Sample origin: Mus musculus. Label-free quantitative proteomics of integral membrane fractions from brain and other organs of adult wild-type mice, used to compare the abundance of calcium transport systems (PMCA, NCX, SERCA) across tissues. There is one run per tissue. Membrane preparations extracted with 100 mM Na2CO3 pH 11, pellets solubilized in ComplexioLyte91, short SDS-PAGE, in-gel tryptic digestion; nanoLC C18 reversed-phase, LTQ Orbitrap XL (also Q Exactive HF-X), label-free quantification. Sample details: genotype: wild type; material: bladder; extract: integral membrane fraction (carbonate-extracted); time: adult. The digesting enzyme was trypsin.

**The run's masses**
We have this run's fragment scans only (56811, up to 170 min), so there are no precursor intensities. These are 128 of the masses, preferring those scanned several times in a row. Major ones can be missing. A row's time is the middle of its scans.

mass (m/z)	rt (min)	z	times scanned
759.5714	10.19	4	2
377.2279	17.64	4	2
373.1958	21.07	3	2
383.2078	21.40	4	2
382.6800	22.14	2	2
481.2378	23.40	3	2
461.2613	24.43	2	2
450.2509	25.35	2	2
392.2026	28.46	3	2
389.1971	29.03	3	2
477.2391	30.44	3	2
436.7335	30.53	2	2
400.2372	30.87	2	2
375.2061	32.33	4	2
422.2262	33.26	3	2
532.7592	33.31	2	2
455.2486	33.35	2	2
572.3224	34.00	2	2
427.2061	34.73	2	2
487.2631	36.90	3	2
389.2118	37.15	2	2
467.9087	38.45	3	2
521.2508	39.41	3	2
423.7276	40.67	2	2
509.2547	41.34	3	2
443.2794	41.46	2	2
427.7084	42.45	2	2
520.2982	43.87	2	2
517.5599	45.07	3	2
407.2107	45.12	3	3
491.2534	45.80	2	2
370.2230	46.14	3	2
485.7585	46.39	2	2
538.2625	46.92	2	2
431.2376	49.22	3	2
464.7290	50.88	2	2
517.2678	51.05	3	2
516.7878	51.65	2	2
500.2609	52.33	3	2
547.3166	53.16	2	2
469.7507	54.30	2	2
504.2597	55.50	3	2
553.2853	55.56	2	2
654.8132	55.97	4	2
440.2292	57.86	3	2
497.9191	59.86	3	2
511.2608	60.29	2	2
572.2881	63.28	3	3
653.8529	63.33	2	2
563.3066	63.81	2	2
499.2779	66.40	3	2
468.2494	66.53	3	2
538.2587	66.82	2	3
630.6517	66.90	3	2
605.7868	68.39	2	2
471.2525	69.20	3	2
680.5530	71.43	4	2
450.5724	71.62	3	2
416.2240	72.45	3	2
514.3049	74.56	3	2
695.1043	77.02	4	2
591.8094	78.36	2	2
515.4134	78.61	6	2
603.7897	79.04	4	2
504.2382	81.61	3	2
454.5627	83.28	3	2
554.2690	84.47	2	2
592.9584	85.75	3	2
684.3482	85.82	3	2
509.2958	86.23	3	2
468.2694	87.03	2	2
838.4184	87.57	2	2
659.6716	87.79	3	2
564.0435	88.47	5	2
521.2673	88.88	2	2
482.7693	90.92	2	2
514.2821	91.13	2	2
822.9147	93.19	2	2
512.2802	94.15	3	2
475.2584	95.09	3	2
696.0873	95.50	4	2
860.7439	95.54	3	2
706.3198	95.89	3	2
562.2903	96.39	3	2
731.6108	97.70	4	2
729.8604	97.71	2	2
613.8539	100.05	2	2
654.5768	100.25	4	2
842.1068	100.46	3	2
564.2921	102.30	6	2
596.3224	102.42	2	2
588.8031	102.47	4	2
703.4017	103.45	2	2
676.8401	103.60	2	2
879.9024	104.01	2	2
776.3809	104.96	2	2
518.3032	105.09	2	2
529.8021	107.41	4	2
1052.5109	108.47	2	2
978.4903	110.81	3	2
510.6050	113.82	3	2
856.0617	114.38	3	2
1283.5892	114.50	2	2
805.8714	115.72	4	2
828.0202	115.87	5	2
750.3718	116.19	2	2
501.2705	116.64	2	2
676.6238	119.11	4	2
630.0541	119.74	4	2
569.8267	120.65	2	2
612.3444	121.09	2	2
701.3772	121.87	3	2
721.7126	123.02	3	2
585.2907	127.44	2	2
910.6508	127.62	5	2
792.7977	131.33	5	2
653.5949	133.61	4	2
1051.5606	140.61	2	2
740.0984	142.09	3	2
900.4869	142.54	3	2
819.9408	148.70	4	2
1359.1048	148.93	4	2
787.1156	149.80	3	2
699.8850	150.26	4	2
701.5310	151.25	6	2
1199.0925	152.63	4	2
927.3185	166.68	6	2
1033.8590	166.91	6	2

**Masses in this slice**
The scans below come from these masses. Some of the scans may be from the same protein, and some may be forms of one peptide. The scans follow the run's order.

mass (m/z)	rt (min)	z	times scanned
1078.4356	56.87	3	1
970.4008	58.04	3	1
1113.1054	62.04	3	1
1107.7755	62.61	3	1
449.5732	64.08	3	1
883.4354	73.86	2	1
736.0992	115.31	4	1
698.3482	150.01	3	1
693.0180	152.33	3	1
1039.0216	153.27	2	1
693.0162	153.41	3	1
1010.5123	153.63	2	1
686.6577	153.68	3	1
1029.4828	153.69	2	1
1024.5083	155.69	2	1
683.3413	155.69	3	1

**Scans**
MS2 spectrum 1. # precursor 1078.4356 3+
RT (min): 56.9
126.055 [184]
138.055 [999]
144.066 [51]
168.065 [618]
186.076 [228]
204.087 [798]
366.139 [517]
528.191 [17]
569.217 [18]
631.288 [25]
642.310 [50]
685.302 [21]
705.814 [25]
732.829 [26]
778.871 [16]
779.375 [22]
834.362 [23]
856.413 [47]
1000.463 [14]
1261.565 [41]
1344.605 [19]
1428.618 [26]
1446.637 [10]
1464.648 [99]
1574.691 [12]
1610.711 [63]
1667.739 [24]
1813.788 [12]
Peak assignments:
642.310	y5
1000.463	y9
138.055	HexNAc fragment oxonium
144.066	HexNAc fragment oxonium
168.065	HexNAc-2H2O oxonium
186.076	HexNAc-H2O oxonium
204.087	HexNAc oxonium
366.139	HexHexNAc oxonium
528.191	Hex2HexNAc oxonium
631.288	Y0(2+)
732.829	Y1(2+)
834.362	Y2(2+)
1261.565	Y0
1464.648	Y1
1610.711	Y1+Fuc
1667.739	Y2
1813.788	Y2+Fuc
Proposed peptides:
* N[Glycan:HexNAc5Hex5Fuc1]FTAADWGHSR 90%
Source protein: Collagen alpha-1(VI) chain (Col6a1, Q04857)

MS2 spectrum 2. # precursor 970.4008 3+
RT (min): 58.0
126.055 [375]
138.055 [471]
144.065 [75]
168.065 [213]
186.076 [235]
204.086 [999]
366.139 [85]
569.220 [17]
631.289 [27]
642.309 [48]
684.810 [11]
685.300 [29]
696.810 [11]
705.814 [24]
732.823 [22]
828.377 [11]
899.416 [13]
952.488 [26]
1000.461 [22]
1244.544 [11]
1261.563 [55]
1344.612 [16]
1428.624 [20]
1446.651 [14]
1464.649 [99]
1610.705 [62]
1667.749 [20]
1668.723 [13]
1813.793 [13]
Peak assignments:
642.309	y5
828.377	y7 +AD
899.416	y8 +A
1000.461	y9 +T
138.055	HexNAc fragment oxonium
144.065	HexNAc fragment oxonium
168.065	HexNAc-2H2O oxonium
186.076	HexNAc-H2O oxonium
204.086	HexNAc oxonium
366.139	HexHexNAc oxonium
631.289	Y0(2+)
732.823	Y1(2+)
1261.563	Y0
1464.649	Y1
1610.705	Y1+Fuc
1667.749	Y2
1813.793	Y2+Fuc
Proposed peptides:
* N[Glycan:HexNAc5Hex3Fuc1]FTAADWGHSR 90%
Source protein: Collagen alpha-1(VI) chain (Col6a1, Q04857)

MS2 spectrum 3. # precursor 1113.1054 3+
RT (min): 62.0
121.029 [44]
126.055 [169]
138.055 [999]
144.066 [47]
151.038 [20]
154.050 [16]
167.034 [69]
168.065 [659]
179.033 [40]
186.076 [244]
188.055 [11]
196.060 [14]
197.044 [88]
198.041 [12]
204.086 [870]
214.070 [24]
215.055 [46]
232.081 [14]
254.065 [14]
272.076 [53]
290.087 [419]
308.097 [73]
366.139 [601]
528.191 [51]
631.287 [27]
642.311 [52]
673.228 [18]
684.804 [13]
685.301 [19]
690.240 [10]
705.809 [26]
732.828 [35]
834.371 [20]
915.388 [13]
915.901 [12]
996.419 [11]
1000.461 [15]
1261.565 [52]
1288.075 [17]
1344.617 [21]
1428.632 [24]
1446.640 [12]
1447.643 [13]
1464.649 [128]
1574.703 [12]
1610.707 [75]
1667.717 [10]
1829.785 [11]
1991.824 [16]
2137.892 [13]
Peak assignments:
642.311	y5
1000.461	y9
138.055	HexNAc fragment oxonium
144.066	HexNAc fragment oxonium
168.065	HexNAc-2H2O oxonium
186.076	HexNAc-H2O oxonium
204.086	HexNAc oxonium
290.087	NeuGc-H2O oxonium
308.097	NeuGc oxonium
366.139	HexHexNAc oxonium
528.191	Hex2HexNAc oxonium
631.287	Y0(2+)
732.828	Y1(2+)
834.371	Y2(2+)
915.388	Y3(2+)
996.419	Y4(2+)
1261.565	Y0
1464.649	Y1
1610.707	Y1+Fuc
1667.717	Y2
1829.785	Y3
1991.824	Y4
Proposed peptides:
* N[Glycan:HexNAc4Hex5Fuc1NeuGc1]FTAADWGHSR 90%
Source protein: Collagen alpha-1(VI) chain (Col6a1, Q04857)

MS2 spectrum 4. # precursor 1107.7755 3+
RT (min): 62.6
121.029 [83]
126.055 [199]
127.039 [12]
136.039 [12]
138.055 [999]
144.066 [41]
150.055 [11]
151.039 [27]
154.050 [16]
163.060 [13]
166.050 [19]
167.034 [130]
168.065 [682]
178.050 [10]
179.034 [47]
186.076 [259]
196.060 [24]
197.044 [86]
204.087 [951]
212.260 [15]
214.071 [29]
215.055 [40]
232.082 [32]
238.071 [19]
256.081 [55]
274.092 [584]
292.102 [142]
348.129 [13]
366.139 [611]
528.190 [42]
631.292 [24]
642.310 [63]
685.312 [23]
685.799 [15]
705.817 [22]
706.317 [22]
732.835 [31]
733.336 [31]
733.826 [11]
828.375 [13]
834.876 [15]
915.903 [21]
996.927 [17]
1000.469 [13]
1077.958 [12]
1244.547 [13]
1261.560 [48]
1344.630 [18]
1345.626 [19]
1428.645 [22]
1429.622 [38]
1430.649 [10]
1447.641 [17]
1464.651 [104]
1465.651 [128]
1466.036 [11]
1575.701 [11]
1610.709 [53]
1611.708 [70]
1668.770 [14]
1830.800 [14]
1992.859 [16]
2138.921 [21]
Peak assignments:
642.310	y5
828.375	y7 +AD
1000.469	y9 +TA
138.055	HexNAc fragment oxonium
144.066	HexNAc fragment oxonium
168.065	HexNAc-2H2O oxonium
186.076	HexNAc-H2O oxonium
204.087	HexNAc oxonium
274.092	NeuAc-H2O oxonium
292.102	NeuAc oxonium
366.139	HexHexNAc oxonium
528.190	Hex2HexNAc oxonium
631.292	Y0(2+)
732.835	Y1(2+)
1261.560	Y0
1464.651	Y1
1610.709	Y1+Fuc
733.336	Y1(2+) M+1
1465.651	Y1 M+1
1611.708	Y1+Fuc M+1
Proposed peptides:
* N[Glycan:HexNAc4Hex5Fuc1NeuAc1]FTAADWGHSR 90%
Source protein: Collagen alpha-1(VI) chain (Col6a1, Q04857)

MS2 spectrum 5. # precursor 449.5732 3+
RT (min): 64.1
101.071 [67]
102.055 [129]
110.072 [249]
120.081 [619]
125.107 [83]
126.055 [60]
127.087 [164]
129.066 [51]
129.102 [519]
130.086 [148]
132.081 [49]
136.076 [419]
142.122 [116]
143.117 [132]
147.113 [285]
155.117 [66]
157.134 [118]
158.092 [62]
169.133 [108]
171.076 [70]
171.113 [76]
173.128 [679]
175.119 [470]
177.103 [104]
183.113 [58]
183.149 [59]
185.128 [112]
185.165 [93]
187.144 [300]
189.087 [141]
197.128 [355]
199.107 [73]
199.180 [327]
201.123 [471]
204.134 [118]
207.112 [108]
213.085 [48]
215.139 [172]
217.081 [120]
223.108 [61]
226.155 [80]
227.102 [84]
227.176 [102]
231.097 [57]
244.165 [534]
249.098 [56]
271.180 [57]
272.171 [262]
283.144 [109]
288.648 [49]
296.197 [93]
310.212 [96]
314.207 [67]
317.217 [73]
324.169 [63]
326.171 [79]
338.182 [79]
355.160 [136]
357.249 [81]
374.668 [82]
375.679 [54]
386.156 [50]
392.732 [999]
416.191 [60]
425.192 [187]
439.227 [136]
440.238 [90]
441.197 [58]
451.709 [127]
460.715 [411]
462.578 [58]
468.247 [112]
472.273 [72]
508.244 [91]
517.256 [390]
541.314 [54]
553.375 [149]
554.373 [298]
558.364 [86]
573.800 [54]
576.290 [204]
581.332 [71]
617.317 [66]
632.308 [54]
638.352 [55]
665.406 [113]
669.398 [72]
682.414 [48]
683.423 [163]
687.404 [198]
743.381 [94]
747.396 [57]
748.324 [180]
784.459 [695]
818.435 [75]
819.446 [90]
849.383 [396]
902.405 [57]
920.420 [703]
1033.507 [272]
Peak assignments:
175.119	y1 +R
338.182	y2 +Y
439.227	y3 +T
576.290	y4 +H
288.648	y4(2+)
374.668	y5(2+) +D[Carbamidomethyl]
849.383	y6 +T
425.192	y6(2+)
920.420	y7 +A
460.715	y7(2+)
1033.507	y8 +I
517.256	y8(2+)
573.800	y9(2+) +I
617.317	y10(2+) +S
201.123	b2 +LS
314.207	b3 +I
158.092	y1-17
416.191	y6-18(2+)
902.405	y7-18
451.709	y7-18(2+)
183.113	b2-18
296.197	b3-18
173.128	a2
110.072	Imm-H
136.076	Imm-Y
Proposed peptides:
* LSIIATD[Carbamidomethyl]HTYR 90%
Source protein: Collagen alpha-1(VI) chain (Col6a1, Q04857)

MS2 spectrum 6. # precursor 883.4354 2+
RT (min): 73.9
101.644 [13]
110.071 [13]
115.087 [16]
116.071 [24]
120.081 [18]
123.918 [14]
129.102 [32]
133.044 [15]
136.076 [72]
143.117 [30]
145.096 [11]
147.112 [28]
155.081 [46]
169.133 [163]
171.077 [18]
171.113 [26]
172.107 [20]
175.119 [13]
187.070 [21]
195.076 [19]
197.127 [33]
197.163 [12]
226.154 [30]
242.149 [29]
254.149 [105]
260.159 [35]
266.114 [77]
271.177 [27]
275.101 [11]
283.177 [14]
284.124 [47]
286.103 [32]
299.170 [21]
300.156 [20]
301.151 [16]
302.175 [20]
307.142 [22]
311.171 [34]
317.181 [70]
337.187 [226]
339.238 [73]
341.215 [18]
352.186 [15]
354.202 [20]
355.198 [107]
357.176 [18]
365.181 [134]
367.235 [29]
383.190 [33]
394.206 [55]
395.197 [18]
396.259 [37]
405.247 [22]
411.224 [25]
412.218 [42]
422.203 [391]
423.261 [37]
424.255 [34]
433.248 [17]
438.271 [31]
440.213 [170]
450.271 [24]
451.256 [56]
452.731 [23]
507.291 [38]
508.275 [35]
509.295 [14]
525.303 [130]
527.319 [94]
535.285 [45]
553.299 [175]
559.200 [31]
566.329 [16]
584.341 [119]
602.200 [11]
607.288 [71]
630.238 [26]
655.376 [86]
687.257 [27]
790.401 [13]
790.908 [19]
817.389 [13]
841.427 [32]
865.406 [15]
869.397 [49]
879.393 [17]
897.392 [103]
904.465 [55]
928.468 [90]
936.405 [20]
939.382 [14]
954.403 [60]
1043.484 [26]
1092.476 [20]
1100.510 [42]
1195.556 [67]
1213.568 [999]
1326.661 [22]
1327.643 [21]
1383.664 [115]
Peak assignments:
147.112	y1 +K
260.159	y2 +P[Oxidation]
317.181	y3 +G
527.319	y5 +PI
584.341	y6 +G
655.376	y7 +A
841.427	y9 +GE
928.468	y10 +S
1043.484	y11 +D
1100.510	y12 +G
1213.568	y13 +P[Oxidation]
607.288	y13(2+)
1326.661	y14 +I
1383.664	y15 +G
790.401	y17(2+) +PV
187.070	b2 +EG
284.124	b3 +P
383.190	b4 +V
440.213	b5 +G
553.299	b6 +I
129.102	y1-18
242.149	y2-18
299.170	y3-18
300.156	y3-17
412.218	y9-18(2+)
1195.556	y13-18
266.114	b3-18
365.181	b4-18
422.203	b5-18
535.285	b6-18
355.198	a4
525.303	a6
143.117	int(GI-28)
155.081	int(GP)
169.133	int(PV-28)
171.077	int(P[Oxidation]G)
171.113	int(GI)
197.127	int(PV)
254.149	int(GPV)
286.103	int(P[Oxidation]GD)
311.171	int(GPVG)
367.235	int(PVGI)
559.200	int(P[Oxidation]GDSGE)
790.908	y17(2+) M+1
Proposed peptides:
* EGPVGIP[Oxidation]GDSGEAGPIGP[Oxidation]K 90%
Source protein: Collagen alpha-1(VI) chain (Col6a1, Q04857)

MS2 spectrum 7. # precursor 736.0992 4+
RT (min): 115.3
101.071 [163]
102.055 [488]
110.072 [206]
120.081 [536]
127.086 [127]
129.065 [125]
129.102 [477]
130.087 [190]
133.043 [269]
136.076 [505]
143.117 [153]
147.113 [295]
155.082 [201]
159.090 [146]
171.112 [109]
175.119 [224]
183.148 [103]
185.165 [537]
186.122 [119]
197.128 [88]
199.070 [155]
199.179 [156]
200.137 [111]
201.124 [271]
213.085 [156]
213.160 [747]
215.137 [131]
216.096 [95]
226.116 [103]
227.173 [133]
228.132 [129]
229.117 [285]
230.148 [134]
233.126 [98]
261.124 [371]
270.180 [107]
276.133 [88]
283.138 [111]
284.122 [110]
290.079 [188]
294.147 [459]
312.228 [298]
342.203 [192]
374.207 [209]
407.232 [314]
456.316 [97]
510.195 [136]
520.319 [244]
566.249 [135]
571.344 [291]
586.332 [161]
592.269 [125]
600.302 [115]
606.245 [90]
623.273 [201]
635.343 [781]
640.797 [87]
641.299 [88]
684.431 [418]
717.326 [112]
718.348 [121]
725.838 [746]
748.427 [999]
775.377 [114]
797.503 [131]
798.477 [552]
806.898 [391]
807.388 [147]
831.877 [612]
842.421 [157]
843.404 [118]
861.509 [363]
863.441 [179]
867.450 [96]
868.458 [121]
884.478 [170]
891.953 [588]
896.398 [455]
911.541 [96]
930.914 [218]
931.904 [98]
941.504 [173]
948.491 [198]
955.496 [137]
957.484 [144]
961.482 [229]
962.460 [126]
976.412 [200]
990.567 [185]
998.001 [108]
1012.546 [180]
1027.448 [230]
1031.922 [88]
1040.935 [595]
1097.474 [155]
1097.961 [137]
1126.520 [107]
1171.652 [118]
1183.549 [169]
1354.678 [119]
Peak assignments:
147.113	y1 +K
294.147	y2 +M[Oxidation]
407.232	y3 +I
520.319	y4 +I
635.343	y5 +D
748.427	y6 +L
861.509	y7 +I
990.567	y8 +E
155.082	b2 +GP
284.122	b3 +E
566.249	b6 +GPQ
623.273	b7 +G
1027.448	b11
1126.520	b12 +V
1183.549	b13 +G
592.269	b13(2+)
640.797	b14(2+) +P
725.838	b16(2+) +P[Oxidation]G
831.877	b18(2+) +PD
896.398	b19(2+) +E
976.412	b20(2+) +C[Carbamidomethyl]
1040.935	b21(2+) +E
1097.474	b22(2+) +I
129.102	y1-18
130.087	y1-17
230.148	y2-64
456.316	y4-64
571.344	y5-64
684.431	y6-64
606.245	b7-17
717.326	b16-17(2+)
1031.922	b21-18(2+)
127.086	a2
283.138	int(GPQ)
342.203	int(ILD)
374.207	int(IIM[Oxidation])
101.071	Imm-Q
102.055	Imm-E
110.072	Imm-H
133.043	Imm-C(cam)
641.299	b14(2+) M+1
Proposed peptides:
* GPEGPQGPP[Oxidation]GHVGPP[Oxidation]GPDEC[Carbamidomethyl]EILDIIM[Oxidation]K 65%
Source protein: Collagen alpha-1(VI) chain (Col6a1, Q04857), if the peptide is right

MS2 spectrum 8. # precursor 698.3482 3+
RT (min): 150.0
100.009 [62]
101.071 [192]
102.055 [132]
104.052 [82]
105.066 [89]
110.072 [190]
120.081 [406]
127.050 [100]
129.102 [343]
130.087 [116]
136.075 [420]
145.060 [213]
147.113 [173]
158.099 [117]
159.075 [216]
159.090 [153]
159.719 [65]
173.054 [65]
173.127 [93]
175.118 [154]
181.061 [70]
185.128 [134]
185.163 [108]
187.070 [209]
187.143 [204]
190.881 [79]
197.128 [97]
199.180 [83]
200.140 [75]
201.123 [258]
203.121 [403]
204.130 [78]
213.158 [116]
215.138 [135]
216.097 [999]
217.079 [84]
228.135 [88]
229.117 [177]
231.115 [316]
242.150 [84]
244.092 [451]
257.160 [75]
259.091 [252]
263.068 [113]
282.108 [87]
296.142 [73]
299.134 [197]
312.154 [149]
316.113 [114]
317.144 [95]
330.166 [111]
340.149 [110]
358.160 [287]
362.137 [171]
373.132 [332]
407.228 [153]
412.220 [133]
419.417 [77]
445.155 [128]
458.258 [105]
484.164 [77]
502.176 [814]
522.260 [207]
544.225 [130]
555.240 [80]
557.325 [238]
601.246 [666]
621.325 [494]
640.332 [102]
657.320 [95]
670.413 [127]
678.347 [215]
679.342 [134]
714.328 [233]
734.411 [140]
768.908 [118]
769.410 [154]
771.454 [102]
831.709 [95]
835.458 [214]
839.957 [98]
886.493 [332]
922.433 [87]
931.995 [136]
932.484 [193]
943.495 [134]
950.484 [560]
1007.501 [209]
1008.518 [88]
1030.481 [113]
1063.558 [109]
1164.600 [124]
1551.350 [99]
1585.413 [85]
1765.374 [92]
Peak assignments:
147.113	y1 +K
407.228	y3 +M[Oxidation]I
522.260	y4 +D
621.325	y5 +V
734.411	y6 +I
835.458	y7 +T
950.484	y8 +D
1063.558	y9 +I
1164.600	y10 +T
173.054	b1 +[Carbamidomethyl]-D
244.092	b2 +A
373.132	b3 +E
502.176	b4 +E
601.246	b5 +V
714.328	b6 +I
1030.481	b9 +SQT
129.102	y1-18
130.087	y1-17
458.258	y4-64
557.325	y5-64
670.413	y6-64
771.454	y7-64
932.484	y8-18
484.164	b4-18
145.060	a1
216.097	a2
299.134	int(SQT-18)
312.154	int(TID-18)
317.144	int(SQT)
330.166	int(TID)
340.149	int(EEV-18)
358.160	int(EEV)
362.137	int(VDM[Oxidation])
101.071	Imm-Q
102.055	Imm-E
104.052	Imm-M
Proposed peptides:
* [Carbamidomethyl]-DAEEVISQTIDTIVDM[Oxidation]IK 75%
* D[Carbamidomethyl]AEEVISQTIDTIVDM[Oxidation]IK 10%
These differ only in where the modification sits.
Source protein: Collagen alpha-1(VI) chain (Col6a1, Q04857)

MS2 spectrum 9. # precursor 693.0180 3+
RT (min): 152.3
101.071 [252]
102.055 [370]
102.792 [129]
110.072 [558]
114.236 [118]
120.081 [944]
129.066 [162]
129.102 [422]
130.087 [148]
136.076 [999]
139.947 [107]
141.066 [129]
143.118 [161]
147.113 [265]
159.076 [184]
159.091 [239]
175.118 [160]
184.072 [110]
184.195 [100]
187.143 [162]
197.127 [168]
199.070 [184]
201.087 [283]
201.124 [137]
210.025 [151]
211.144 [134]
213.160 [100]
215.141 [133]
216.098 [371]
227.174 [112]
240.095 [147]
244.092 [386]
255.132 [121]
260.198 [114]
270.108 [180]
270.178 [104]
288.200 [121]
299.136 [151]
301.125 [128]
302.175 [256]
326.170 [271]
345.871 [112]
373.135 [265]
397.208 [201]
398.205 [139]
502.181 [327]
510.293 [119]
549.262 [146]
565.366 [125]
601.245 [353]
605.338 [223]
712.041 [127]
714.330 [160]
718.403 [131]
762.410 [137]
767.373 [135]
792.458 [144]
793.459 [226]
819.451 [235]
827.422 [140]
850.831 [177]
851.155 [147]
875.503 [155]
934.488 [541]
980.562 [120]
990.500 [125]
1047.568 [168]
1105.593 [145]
Peak assignments:
147.113	y1 +K
260.198	y2 +I
605.338	y5 +VDM
718.403	y6 +I
819.451	y7 +T
934.488	y8 +D
1047.568	y9 +I
244.092	b2 +[Carbamidomethyl]-DA
373.135	b3 +E
502.181	b4 +E
601.245	b5 +V
714.330	b6 +I
129.102	y1-18
130.087	y1-17
216.098	a2
101.071	Imm-Q
102.055	Imm-E
Proposed peptides:
* [Carbamidomethyl]-DAEEVISQTIDTIVDMIK 55%
* D[Carbamidomethyl]AEEVISQTIDTIVDMIK 20%
These differ only in where the modification sits.
Source protein: Collagen alpha-1(VI) chain (Col6a1, Q04857), if the peptide is right

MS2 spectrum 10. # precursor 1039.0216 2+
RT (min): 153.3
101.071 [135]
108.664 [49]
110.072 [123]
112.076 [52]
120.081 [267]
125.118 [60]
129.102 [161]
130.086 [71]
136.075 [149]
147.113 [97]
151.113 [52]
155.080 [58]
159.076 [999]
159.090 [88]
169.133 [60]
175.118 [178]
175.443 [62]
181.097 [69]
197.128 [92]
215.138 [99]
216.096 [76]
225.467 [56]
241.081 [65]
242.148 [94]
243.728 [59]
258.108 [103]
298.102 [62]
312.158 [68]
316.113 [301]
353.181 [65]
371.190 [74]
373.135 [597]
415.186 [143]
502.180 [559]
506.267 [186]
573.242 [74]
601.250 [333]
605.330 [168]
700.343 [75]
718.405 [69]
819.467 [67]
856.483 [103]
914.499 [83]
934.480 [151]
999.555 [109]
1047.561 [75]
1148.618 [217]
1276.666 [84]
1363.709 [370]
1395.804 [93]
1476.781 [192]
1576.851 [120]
Peak assignments:
147.113	y1 +K
506.267	y4 +DMI
605.330	y5 +V
718.405	y6 +I
819.467	y7 +T
934.480	y8 +D
1047.561	y9 +I
1148.618	y10 +T
1276.666	y11 +Q
1363.709	y12 +S
1476.781	y13 +I
316.113	b3 +DAE
502.180	b4 +E[Carbamidomethyl]
601.250	b5 +V
129.102	y1-18
130.086	y1-17
298.102	b3-18
159.076	a2
197.128	int(TI-18)
215.138	int(TI)
216.096	int(SQ)
101.071	Imm-Q
Proposed peptides:
* DAEE[Carbamidomethyl]VISQTIDTIVDMIK 40%
* [Carbamidomethyl]-DAEEVISQTIDTIVDMIK 20%
* D[Carbamidomethyl]AEEVISQTIDTIVDMIK 5%
* DAE[Carbamidomethyl]EVISQTIDTIVDMIK 5%
These differ only in where the modification sits.
Source protein: Collagen alpha-1(VI) chain (Col6a1, Q04857), if the peptide is right

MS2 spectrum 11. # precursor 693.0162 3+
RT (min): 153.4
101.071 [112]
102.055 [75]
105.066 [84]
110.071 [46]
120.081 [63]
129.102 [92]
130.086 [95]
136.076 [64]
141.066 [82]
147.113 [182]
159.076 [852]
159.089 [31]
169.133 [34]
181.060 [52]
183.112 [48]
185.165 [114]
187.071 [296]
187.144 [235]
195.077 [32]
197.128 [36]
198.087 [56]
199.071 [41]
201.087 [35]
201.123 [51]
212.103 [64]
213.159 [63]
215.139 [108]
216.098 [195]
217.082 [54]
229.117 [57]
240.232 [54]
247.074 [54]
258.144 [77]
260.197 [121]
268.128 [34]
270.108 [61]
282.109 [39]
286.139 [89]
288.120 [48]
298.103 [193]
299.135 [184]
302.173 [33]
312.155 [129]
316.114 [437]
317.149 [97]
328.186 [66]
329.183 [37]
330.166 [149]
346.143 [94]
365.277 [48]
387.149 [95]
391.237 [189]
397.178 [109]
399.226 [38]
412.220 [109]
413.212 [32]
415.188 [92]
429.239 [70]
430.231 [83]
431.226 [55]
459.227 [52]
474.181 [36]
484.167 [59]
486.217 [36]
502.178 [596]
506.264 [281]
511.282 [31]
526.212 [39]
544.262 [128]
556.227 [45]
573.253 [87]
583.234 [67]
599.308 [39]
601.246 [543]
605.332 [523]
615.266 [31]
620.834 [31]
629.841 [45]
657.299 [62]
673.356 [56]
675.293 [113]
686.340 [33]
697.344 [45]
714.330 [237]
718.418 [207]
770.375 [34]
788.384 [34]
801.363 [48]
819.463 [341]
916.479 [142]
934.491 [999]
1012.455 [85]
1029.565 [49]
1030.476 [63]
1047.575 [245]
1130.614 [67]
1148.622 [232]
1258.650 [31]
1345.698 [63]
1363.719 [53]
Peak assignments:
147.113	y1 +K
260.197	y2 +I
391.237	y3 +M
506.264	y4 +D
605.332	y5 +V
718.418	y6 +I
819.463	y7 +T
934.491	y8 +D
1047.575	y9 +I
1148.622	y10 +T
1363.719	y12 +SQ
187.071	b2 +DA
316.114	b3 +E
502.178	b4 +E[Carbamidomethyl]
601.246	b5 +V
714.330	b6 +I
801.363	b7 +S
1030.476	b9 +QT
129.102	y1-18
130.086	y1-17
916.479	y8-18
1029.565	y9-18
1130.614	y10-18
629.841	y11-18(2+)
1345.698	y12-18
673.356	y12-18(2+)
298.103	b3-18
484.167	b4-18
583.234	b5-18
1012.455	b9-18
159.076	a2
288.120	a3
474.181	a4
573.253	a5
686.340	a6
183.112	int(IS-18)
185.165	int(VI-28)
187.144	int(TI-28)
197.128	int(TI-18)
198.087	int(SQ-18)
199.071	int(DT-18)
201.087	int(AE)
201.123	int(IS)
213.159	int(VI)
215.139	int(TI)
216.098	int(SQ)
217.082	int(DT)
229.117	int(ID)
247.074	int(DM)
258.144	int(E[Carbamidomethyl]V-28)
268.128	int(E[Carbamidomethyl]V-18)
286.139	int(E[Carbamidomethyl]V)
312.155	int(TID-18)
328.186	int(IVD)
329.183	int(ISQ)
330.166	int(TID)
346.143	int(VDM)
387.149	int(AEE[Carbamidomethyl])
399.226	int(E[Carbamidomethyl]VI)
430.231	int(ISQT)
459.227	int(IVDM)
486.217	int(AEE[Carbamidomethyl]V)
101.071	Imm-Q
102.055	Imm-E
Proposed peptides:
* DAEE[Carbamidomethyl]VISQTIDTIVDMIK 75%
Source protein: Collagen alpha-1(VI) chain (Col6a1, Q04857), if the peptide is right

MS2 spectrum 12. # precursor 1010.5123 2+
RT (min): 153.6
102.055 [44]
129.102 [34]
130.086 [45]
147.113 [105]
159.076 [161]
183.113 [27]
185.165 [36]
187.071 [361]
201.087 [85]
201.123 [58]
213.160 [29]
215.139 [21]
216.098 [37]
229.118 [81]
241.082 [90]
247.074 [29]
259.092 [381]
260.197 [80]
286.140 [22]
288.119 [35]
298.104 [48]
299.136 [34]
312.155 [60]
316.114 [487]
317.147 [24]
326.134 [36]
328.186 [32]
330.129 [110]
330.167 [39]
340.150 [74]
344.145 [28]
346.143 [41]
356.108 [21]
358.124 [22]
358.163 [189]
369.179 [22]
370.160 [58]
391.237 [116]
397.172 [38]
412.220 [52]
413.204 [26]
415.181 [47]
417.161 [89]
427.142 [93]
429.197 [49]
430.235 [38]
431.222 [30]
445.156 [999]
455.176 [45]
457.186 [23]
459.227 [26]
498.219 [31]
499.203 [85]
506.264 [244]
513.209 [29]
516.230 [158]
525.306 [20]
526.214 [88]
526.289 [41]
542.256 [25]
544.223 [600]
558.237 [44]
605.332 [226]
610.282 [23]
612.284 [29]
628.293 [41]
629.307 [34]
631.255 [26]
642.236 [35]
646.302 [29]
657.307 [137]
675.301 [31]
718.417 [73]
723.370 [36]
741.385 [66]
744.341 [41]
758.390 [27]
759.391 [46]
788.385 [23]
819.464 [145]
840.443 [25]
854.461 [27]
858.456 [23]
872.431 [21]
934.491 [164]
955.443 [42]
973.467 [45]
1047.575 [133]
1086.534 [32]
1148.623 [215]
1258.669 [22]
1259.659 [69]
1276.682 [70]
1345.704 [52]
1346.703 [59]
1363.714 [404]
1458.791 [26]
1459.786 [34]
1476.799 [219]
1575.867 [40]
Peak assignments:
147.113	y1 +K
260.197	y2 +I
391.237	y3 +M
506.264	y4 +D
605.332	y5 +V
718.417	y6 +I
819.464	y7 +T
934.491	y8 +D
1047.575	y9 +I
1148.623	y10 +T
1276.682	y11 +Q
1363.714	y12 +S
1476.799	y13 +I
1575.867	y14 +V
187.071	b2 +DA
316.114	b3 +E
445.156	b4 +E
544.223	b5 +V
657.307	b6 +I
744.341	b7 +S
1086.534	b10 +QTI
129.102	y1-18
130.086	y1-17
1258.669	y11-18
1259.659	y11-17
1345.704	y12-18
1458.791	y13-18
298.104	b3-18
427.142	b4-18
526.214	b5-18
955.443	b9-18
159.076	a2
288.119	a3
417.161	a4
516.230	a5
183.113	int(IS-18)
185.165	int(VI-28)
201.087	int(AE)
201.123	int(IS)
213.160	int(VI)
215.139	int(TI)
216.098	int(SQ)
229.118	int(EV)
241.082	int(EE-18)
247.074	int(DM)
259.092	int(EE)
299.136	int(SQT-18)
312.155	int(TID-18)
317.147	int(SQT)
328.186	int(IVD)
330.129	int(AEE)
330.167	int(TID)
340.150	int(EEV-18)
346.143	int(VDM)
358.163	int(EEV)
429.197	int(AEEV)
459.227	int(IVDM)
102.055	Imm-E
1346.703	y12-18 M+1
1459.786	y13-18 M+1
Proposed peptides:
* DAEEVISQTIDTIVDMIK 99%
Source protein: Collagen alpha-1(VI) chain (Col6a1, Q04857)

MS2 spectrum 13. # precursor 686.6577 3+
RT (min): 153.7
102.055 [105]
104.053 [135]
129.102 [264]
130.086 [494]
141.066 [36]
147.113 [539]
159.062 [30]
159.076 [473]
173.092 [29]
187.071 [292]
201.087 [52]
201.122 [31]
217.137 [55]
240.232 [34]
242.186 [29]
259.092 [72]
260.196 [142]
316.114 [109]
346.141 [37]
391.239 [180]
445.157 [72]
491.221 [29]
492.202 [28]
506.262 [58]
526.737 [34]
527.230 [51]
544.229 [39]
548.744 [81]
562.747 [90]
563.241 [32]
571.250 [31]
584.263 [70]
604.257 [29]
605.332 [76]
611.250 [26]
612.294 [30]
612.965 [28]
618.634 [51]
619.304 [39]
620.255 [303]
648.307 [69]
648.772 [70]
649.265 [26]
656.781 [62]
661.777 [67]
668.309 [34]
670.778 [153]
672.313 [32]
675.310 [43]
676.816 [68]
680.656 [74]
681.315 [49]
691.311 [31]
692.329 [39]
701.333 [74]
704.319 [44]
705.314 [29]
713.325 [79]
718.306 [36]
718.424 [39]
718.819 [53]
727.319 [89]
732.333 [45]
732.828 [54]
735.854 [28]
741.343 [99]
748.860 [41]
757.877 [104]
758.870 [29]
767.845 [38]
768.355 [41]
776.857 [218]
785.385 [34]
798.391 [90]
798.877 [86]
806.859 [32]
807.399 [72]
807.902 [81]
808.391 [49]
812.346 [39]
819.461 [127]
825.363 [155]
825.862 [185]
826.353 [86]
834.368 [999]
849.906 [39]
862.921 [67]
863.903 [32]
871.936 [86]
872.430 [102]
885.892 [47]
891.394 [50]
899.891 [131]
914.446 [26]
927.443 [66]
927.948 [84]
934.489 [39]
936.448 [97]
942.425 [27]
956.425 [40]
Relative to scan 12, this peptide measures about 37.94 Da heavier. Recurring here: that scan's b5, y1, y2, y3, y4, y5, y6 and y7.
Peak assignments:
147.113	y1 +K
260.196	y2 +I
391.239	y3 +M
506.262	y4 +D
605.332	y5 +V
718.424	y6 +I
819.461	y7 +T
701.333	y12(2+)
757.877	y13(2+) +I
807.399	y14(2+) +V
871.936	y15(2+) +E
936.448	y16(2+) +E
187.071	b2 +DA
316.114	b3 +E
445.157	b4 +E
544.229	b5 +V
129.102	y1-18
130.086	y1-17
242.186	y2-18
692.329	y12-18(2+)
748.860	y13-18(2+)
862.921	y15-18(2+)
927.443	y16-18(2+)
927.948	y16-17(2+)
956.425	b9-17
159.076	a2
680.656	parent-18(3+)
173.092	int(AE-28)
201.087	int(AE)
201.122	int(IS)
259.092	int(EE)
346.141	int(VDM)
102.055	Imm-E
104.053	Imm-M
807.902	y14(2+) M+1
Proposed peptides:
* DAEEVISQTIDTIVDMIK and a calcium ion in place of two protons (+37.947 Da), position not fixed by the fragments 90%
Source protein: Collagen alpha-1(VI) chain (Col6a1, Q04857)

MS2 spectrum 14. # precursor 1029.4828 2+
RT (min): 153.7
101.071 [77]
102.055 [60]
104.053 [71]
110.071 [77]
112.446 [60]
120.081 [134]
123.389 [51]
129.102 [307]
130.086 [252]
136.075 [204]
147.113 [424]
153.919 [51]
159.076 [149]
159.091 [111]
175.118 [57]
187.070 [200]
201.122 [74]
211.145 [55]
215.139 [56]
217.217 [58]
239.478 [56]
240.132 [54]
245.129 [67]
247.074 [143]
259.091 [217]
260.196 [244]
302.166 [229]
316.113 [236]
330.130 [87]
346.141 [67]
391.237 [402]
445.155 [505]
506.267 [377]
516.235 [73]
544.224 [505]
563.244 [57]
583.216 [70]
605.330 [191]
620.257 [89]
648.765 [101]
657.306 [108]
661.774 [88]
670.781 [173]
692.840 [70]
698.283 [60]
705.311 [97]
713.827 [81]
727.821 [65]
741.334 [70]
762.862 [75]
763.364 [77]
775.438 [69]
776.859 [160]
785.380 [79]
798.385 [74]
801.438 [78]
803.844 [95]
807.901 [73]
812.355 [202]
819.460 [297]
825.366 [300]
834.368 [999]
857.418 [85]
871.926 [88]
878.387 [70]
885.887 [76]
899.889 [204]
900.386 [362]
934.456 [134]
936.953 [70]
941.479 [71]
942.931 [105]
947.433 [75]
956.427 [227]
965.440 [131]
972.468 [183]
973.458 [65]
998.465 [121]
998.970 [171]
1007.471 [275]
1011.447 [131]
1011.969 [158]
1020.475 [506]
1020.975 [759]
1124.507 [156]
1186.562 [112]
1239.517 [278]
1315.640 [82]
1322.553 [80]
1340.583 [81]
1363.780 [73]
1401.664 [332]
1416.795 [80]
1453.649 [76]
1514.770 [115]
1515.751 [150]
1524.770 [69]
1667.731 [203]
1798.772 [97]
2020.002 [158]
The same neutral mass as scan 13, in a different charge state and at about the same time. Shared peaks include that scan's b5, y1, y2, y3, y4, y5, y7 and y15(2+).
Peak assignments:
147.113	y1 +K
260.196	y2 +I
391.237	y3 +M
506.267	y4 +D
605.330	y5 +V
819.460	y7 +TI
1186.562	y10 +TID[Cation:Ca]
1401.664	y12 +SQ
1514.770	y13 +I
871.926	y15(2+) +EV
187.070	b2 +DA
316.113	b3 +E
445.155	b4 +E
544.224	b5 +V
657.306	b6 +I
973.458	b9 +SQT
1239.517	b11 +ID[Cation:Ca]
1453.649	b13 +TI
1667.731	b15 +VD
1798.772	b16 +M
129.102	y1-18
130.086	y1-17
801.438	y7-18
956.427	b9-17
1322.553	b12-18
159.076	a2
1020.475	parent-18(2+)
1020.975	parent-17(2+)
201.122	int(IS)
215.139	int(TI)
247.074	int(DM)
259.091	int(EE)
330.130	int(AEE)
346.141	int(VDM)
101.071	Imm-Q
102.055	Imm-E
104.053	Imm-M
Proposed peptides:
* DAEEVISQTIDTIVDMIK plus a calcium ion in place of two protons (+37.947 Da), site not determined 90%
Source protein: Collagen alpha-1(VI) chain (Col6a1, Q04857)

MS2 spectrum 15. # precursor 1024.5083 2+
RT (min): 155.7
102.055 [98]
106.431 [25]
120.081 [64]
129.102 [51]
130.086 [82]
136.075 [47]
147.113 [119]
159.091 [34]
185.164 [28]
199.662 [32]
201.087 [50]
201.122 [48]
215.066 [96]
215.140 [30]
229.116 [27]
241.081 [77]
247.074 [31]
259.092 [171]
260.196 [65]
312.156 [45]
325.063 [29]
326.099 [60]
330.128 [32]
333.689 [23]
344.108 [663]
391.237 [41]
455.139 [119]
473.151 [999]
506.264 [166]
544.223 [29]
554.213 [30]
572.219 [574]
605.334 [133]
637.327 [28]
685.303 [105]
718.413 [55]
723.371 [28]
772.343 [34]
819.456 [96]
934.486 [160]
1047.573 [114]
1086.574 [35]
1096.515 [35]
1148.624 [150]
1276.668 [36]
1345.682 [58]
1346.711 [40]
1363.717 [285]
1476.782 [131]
Relative to scan 12, the neutral mass is about 27.99 Da heavier. The peaks in common include scan 12's y6, y7, y8, y9, y10, y11, y12 and y13. Shifted by that mass: that scan's b2 to 215.066, b3 to 344.108, b4 to 473.151, b5 to 572.219, b6 to 685.303.
Peak assignments:
147.113	y1 +K
260.196	y2 +I
391.237	y3 +M
506.264	y4 +D
605.334	y5 +V
718.413	y6 +I
819.456	y7 +T
934.486	y8 +D
1047.573	y9 +I
1148.624	y10 +T
1276.668	y11 +Q
1363.717	y12 +S
1476.782	y13 +I
215.066	b2 +[Formyl]-DA
344.108	b3 +E
473.151	b4 +E
572.219	b5 +V
685.303	b6 +I
772.343	b7 +S
129.102	y1-18
130.086	y1-17
326.099	b3-18
455.139	b4-18
554.213	b5-18
1096.515	b10-18
544.223	a5
201.087	int(AE)
201.122	int(IS)
215.140	int(TI)
229.116	int(EV)
241.081	int(EE-18)
247.074	int(DM)
259.092	int(EE)
330.128	int(AEE)
102.055	Imm-E
Proposed peptides:
* [Formyl]-DAEEVISQTIDTIVDMIK 85%
Source protein: Collagen alpha-1(VI) chain (Col6a1, Q04857)

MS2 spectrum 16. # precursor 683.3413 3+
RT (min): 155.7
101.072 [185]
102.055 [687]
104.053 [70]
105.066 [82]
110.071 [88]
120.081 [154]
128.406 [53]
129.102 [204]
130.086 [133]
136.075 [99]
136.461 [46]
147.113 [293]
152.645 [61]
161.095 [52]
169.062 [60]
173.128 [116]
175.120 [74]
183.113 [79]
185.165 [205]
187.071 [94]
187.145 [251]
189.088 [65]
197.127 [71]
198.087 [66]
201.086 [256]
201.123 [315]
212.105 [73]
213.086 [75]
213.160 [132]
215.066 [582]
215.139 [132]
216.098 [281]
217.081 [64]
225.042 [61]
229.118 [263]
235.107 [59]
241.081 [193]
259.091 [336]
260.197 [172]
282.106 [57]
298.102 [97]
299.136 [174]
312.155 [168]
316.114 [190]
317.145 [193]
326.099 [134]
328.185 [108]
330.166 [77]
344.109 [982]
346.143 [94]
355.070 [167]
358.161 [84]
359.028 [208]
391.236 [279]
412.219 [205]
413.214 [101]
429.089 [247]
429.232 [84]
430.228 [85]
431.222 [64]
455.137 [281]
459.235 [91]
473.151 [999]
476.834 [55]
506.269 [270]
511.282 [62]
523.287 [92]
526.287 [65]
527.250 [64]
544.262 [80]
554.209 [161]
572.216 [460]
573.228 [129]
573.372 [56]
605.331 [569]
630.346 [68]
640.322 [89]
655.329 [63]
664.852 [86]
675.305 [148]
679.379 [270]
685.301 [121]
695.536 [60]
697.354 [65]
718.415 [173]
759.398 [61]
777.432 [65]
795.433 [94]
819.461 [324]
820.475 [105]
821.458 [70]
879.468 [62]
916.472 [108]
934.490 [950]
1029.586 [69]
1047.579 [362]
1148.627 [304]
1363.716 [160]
The same neutral mass as scan 15, in a different charge state and at about the same time. Shared peaks include scan 15's y4, y5, y6, y7, y8, y9, y10 and y12.
Peak assignments:
147.113	y1 +K
260.197	y2 +I
391.236	y3 +M
506.269	y4 +D
605.331	y5 +V
718.415	y6 +I
819.461	y7 +T
934.490	y8 +D
1047.579	y9 +I
1148.627	y10 +T
1363.716	y12 +SQ
215.066	b2 +[Formyl]-DA
344.109	b3 +E
473.151	b4 +E
572.216	b5 +V
685.301	b6 +I
129.102	y1-18
130.086	y1-17
916.472	y8-18
459.235	y8-17(2+)
326.099	b3-18
455.137	b4-18
554.209	b5-18
187.071	a2
316.114	a3
173.128	int(IS-28)
183.113	int(IS-18)
185.165	int(VI-28)
187.145	int(TI-28)
189.088	int(DT-28)
197.127	int(TI-18)
198.087	int(SQ-18)
201.086	int(AE)
201.123	int(IS)
213.160	int(VI)
215.139	int(TI)
216.098	int(SQ)
217.081	int(DT)
229.118	int(EV)
241.081	int(EE-18)
259.091	int(EE)
299.136	int(SQT-18)
312.155	int(TID-18)
317.145	int(SQT)
328.185	int(IVD)
330.166	int(TID)
346.143	int(VDM)
358.161	int(EEV)
429.232	int(EVIS)
430.228	int(ISQT)
101.072	Imm-Q
102.055	Imm-E
104.053	Imm-M
Proposed peptides:
* [Formyl]-DAEEVISQTIDTIVDMIK 80%
Source protein: Collagen alpha-1(VI) chain (Col6a1, Q04857), if the peptide is right

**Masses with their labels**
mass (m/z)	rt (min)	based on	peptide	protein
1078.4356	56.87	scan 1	N[Glycan:HexNAc5Hex5Fuc1]FTAADWGHSR	Col6a1
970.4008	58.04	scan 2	N[Glycan:HexNAc5Hex3Fuc1]FTAADWGHSR	Col6a1
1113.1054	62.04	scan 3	N[Glycan:HexNAc4Hex5Fuc1NeuGc1]FTAADWGHSR	Col6a1
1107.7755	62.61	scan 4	N[Glycan:HexNAc4Hex5Fuc1NeuAc1]FTAADWGHSR	Col6a1
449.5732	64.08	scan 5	LSIIATD[Carbamidomethyl]HTYR	Col6a1
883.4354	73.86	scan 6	EGPVGIP[Oxidation]GDSGEAGPIGP[Oxidation]K	Col6a1
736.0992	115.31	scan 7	GPEGPQGPP[Oxidation]GHVGPP[Oxidation]GPDEC[Carbamidomethyl]EILDIIM[Oxidation]K (uncertain)	Col6a1, if the peptide is right
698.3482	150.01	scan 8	[Carbamidomethyl]-DAEEVISQTIDTIVDM[Oxidation]IK (site uncertain)	Col6a1
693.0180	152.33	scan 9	[Carbamidomethyl]-DAEEVISQTIDTIVDMIK (uncertain)	Col6a1, if the peptide is right
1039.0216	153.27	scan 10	DAEE[Carbamidomethyl]VISQTIDTIVDMIK (only a guess)	Col6a1, if the peptide is right
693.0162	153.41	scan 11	DAEE[Carbamidomethyl]VISQTIDTIVDMIK (uncertain)	Col6a1, if the peptide is right
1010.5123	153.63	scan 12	DAEEVISQTIDTIVDMIK	Col6a1
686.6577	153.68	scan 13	DAEEVISQTIDTIVDMIK + a calcium ion in place of two protons (+37.947 Da) (site open)	Col6a1
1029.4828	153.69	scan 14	DAEEVISQTIDTIVDMIK, carrying a calcium ion in place of two protons (+37.947 Da) at an undetermined site	Col6a1
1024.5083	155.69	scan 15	[Formyl]-DAEEVISQTIDTIVDMIK	Col6a1
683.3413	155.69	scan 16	[Formyl]-DAEEVISQTIDTIVDMIK (uncertain)	Col6a1, if the peptide is right

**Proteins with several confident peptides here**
- Scans 1, 2, 3, 4, 5, 6, 8, 12, 13, 14 and 15: 4 peptides of Collagen alpha-1(VI) chain (Col6a1, Q04857). These scans cover residues 199-209, 211-239 and 456-474 of its 1025 residues. Scans 7, 9, 10, 11 and 16 may belong here too.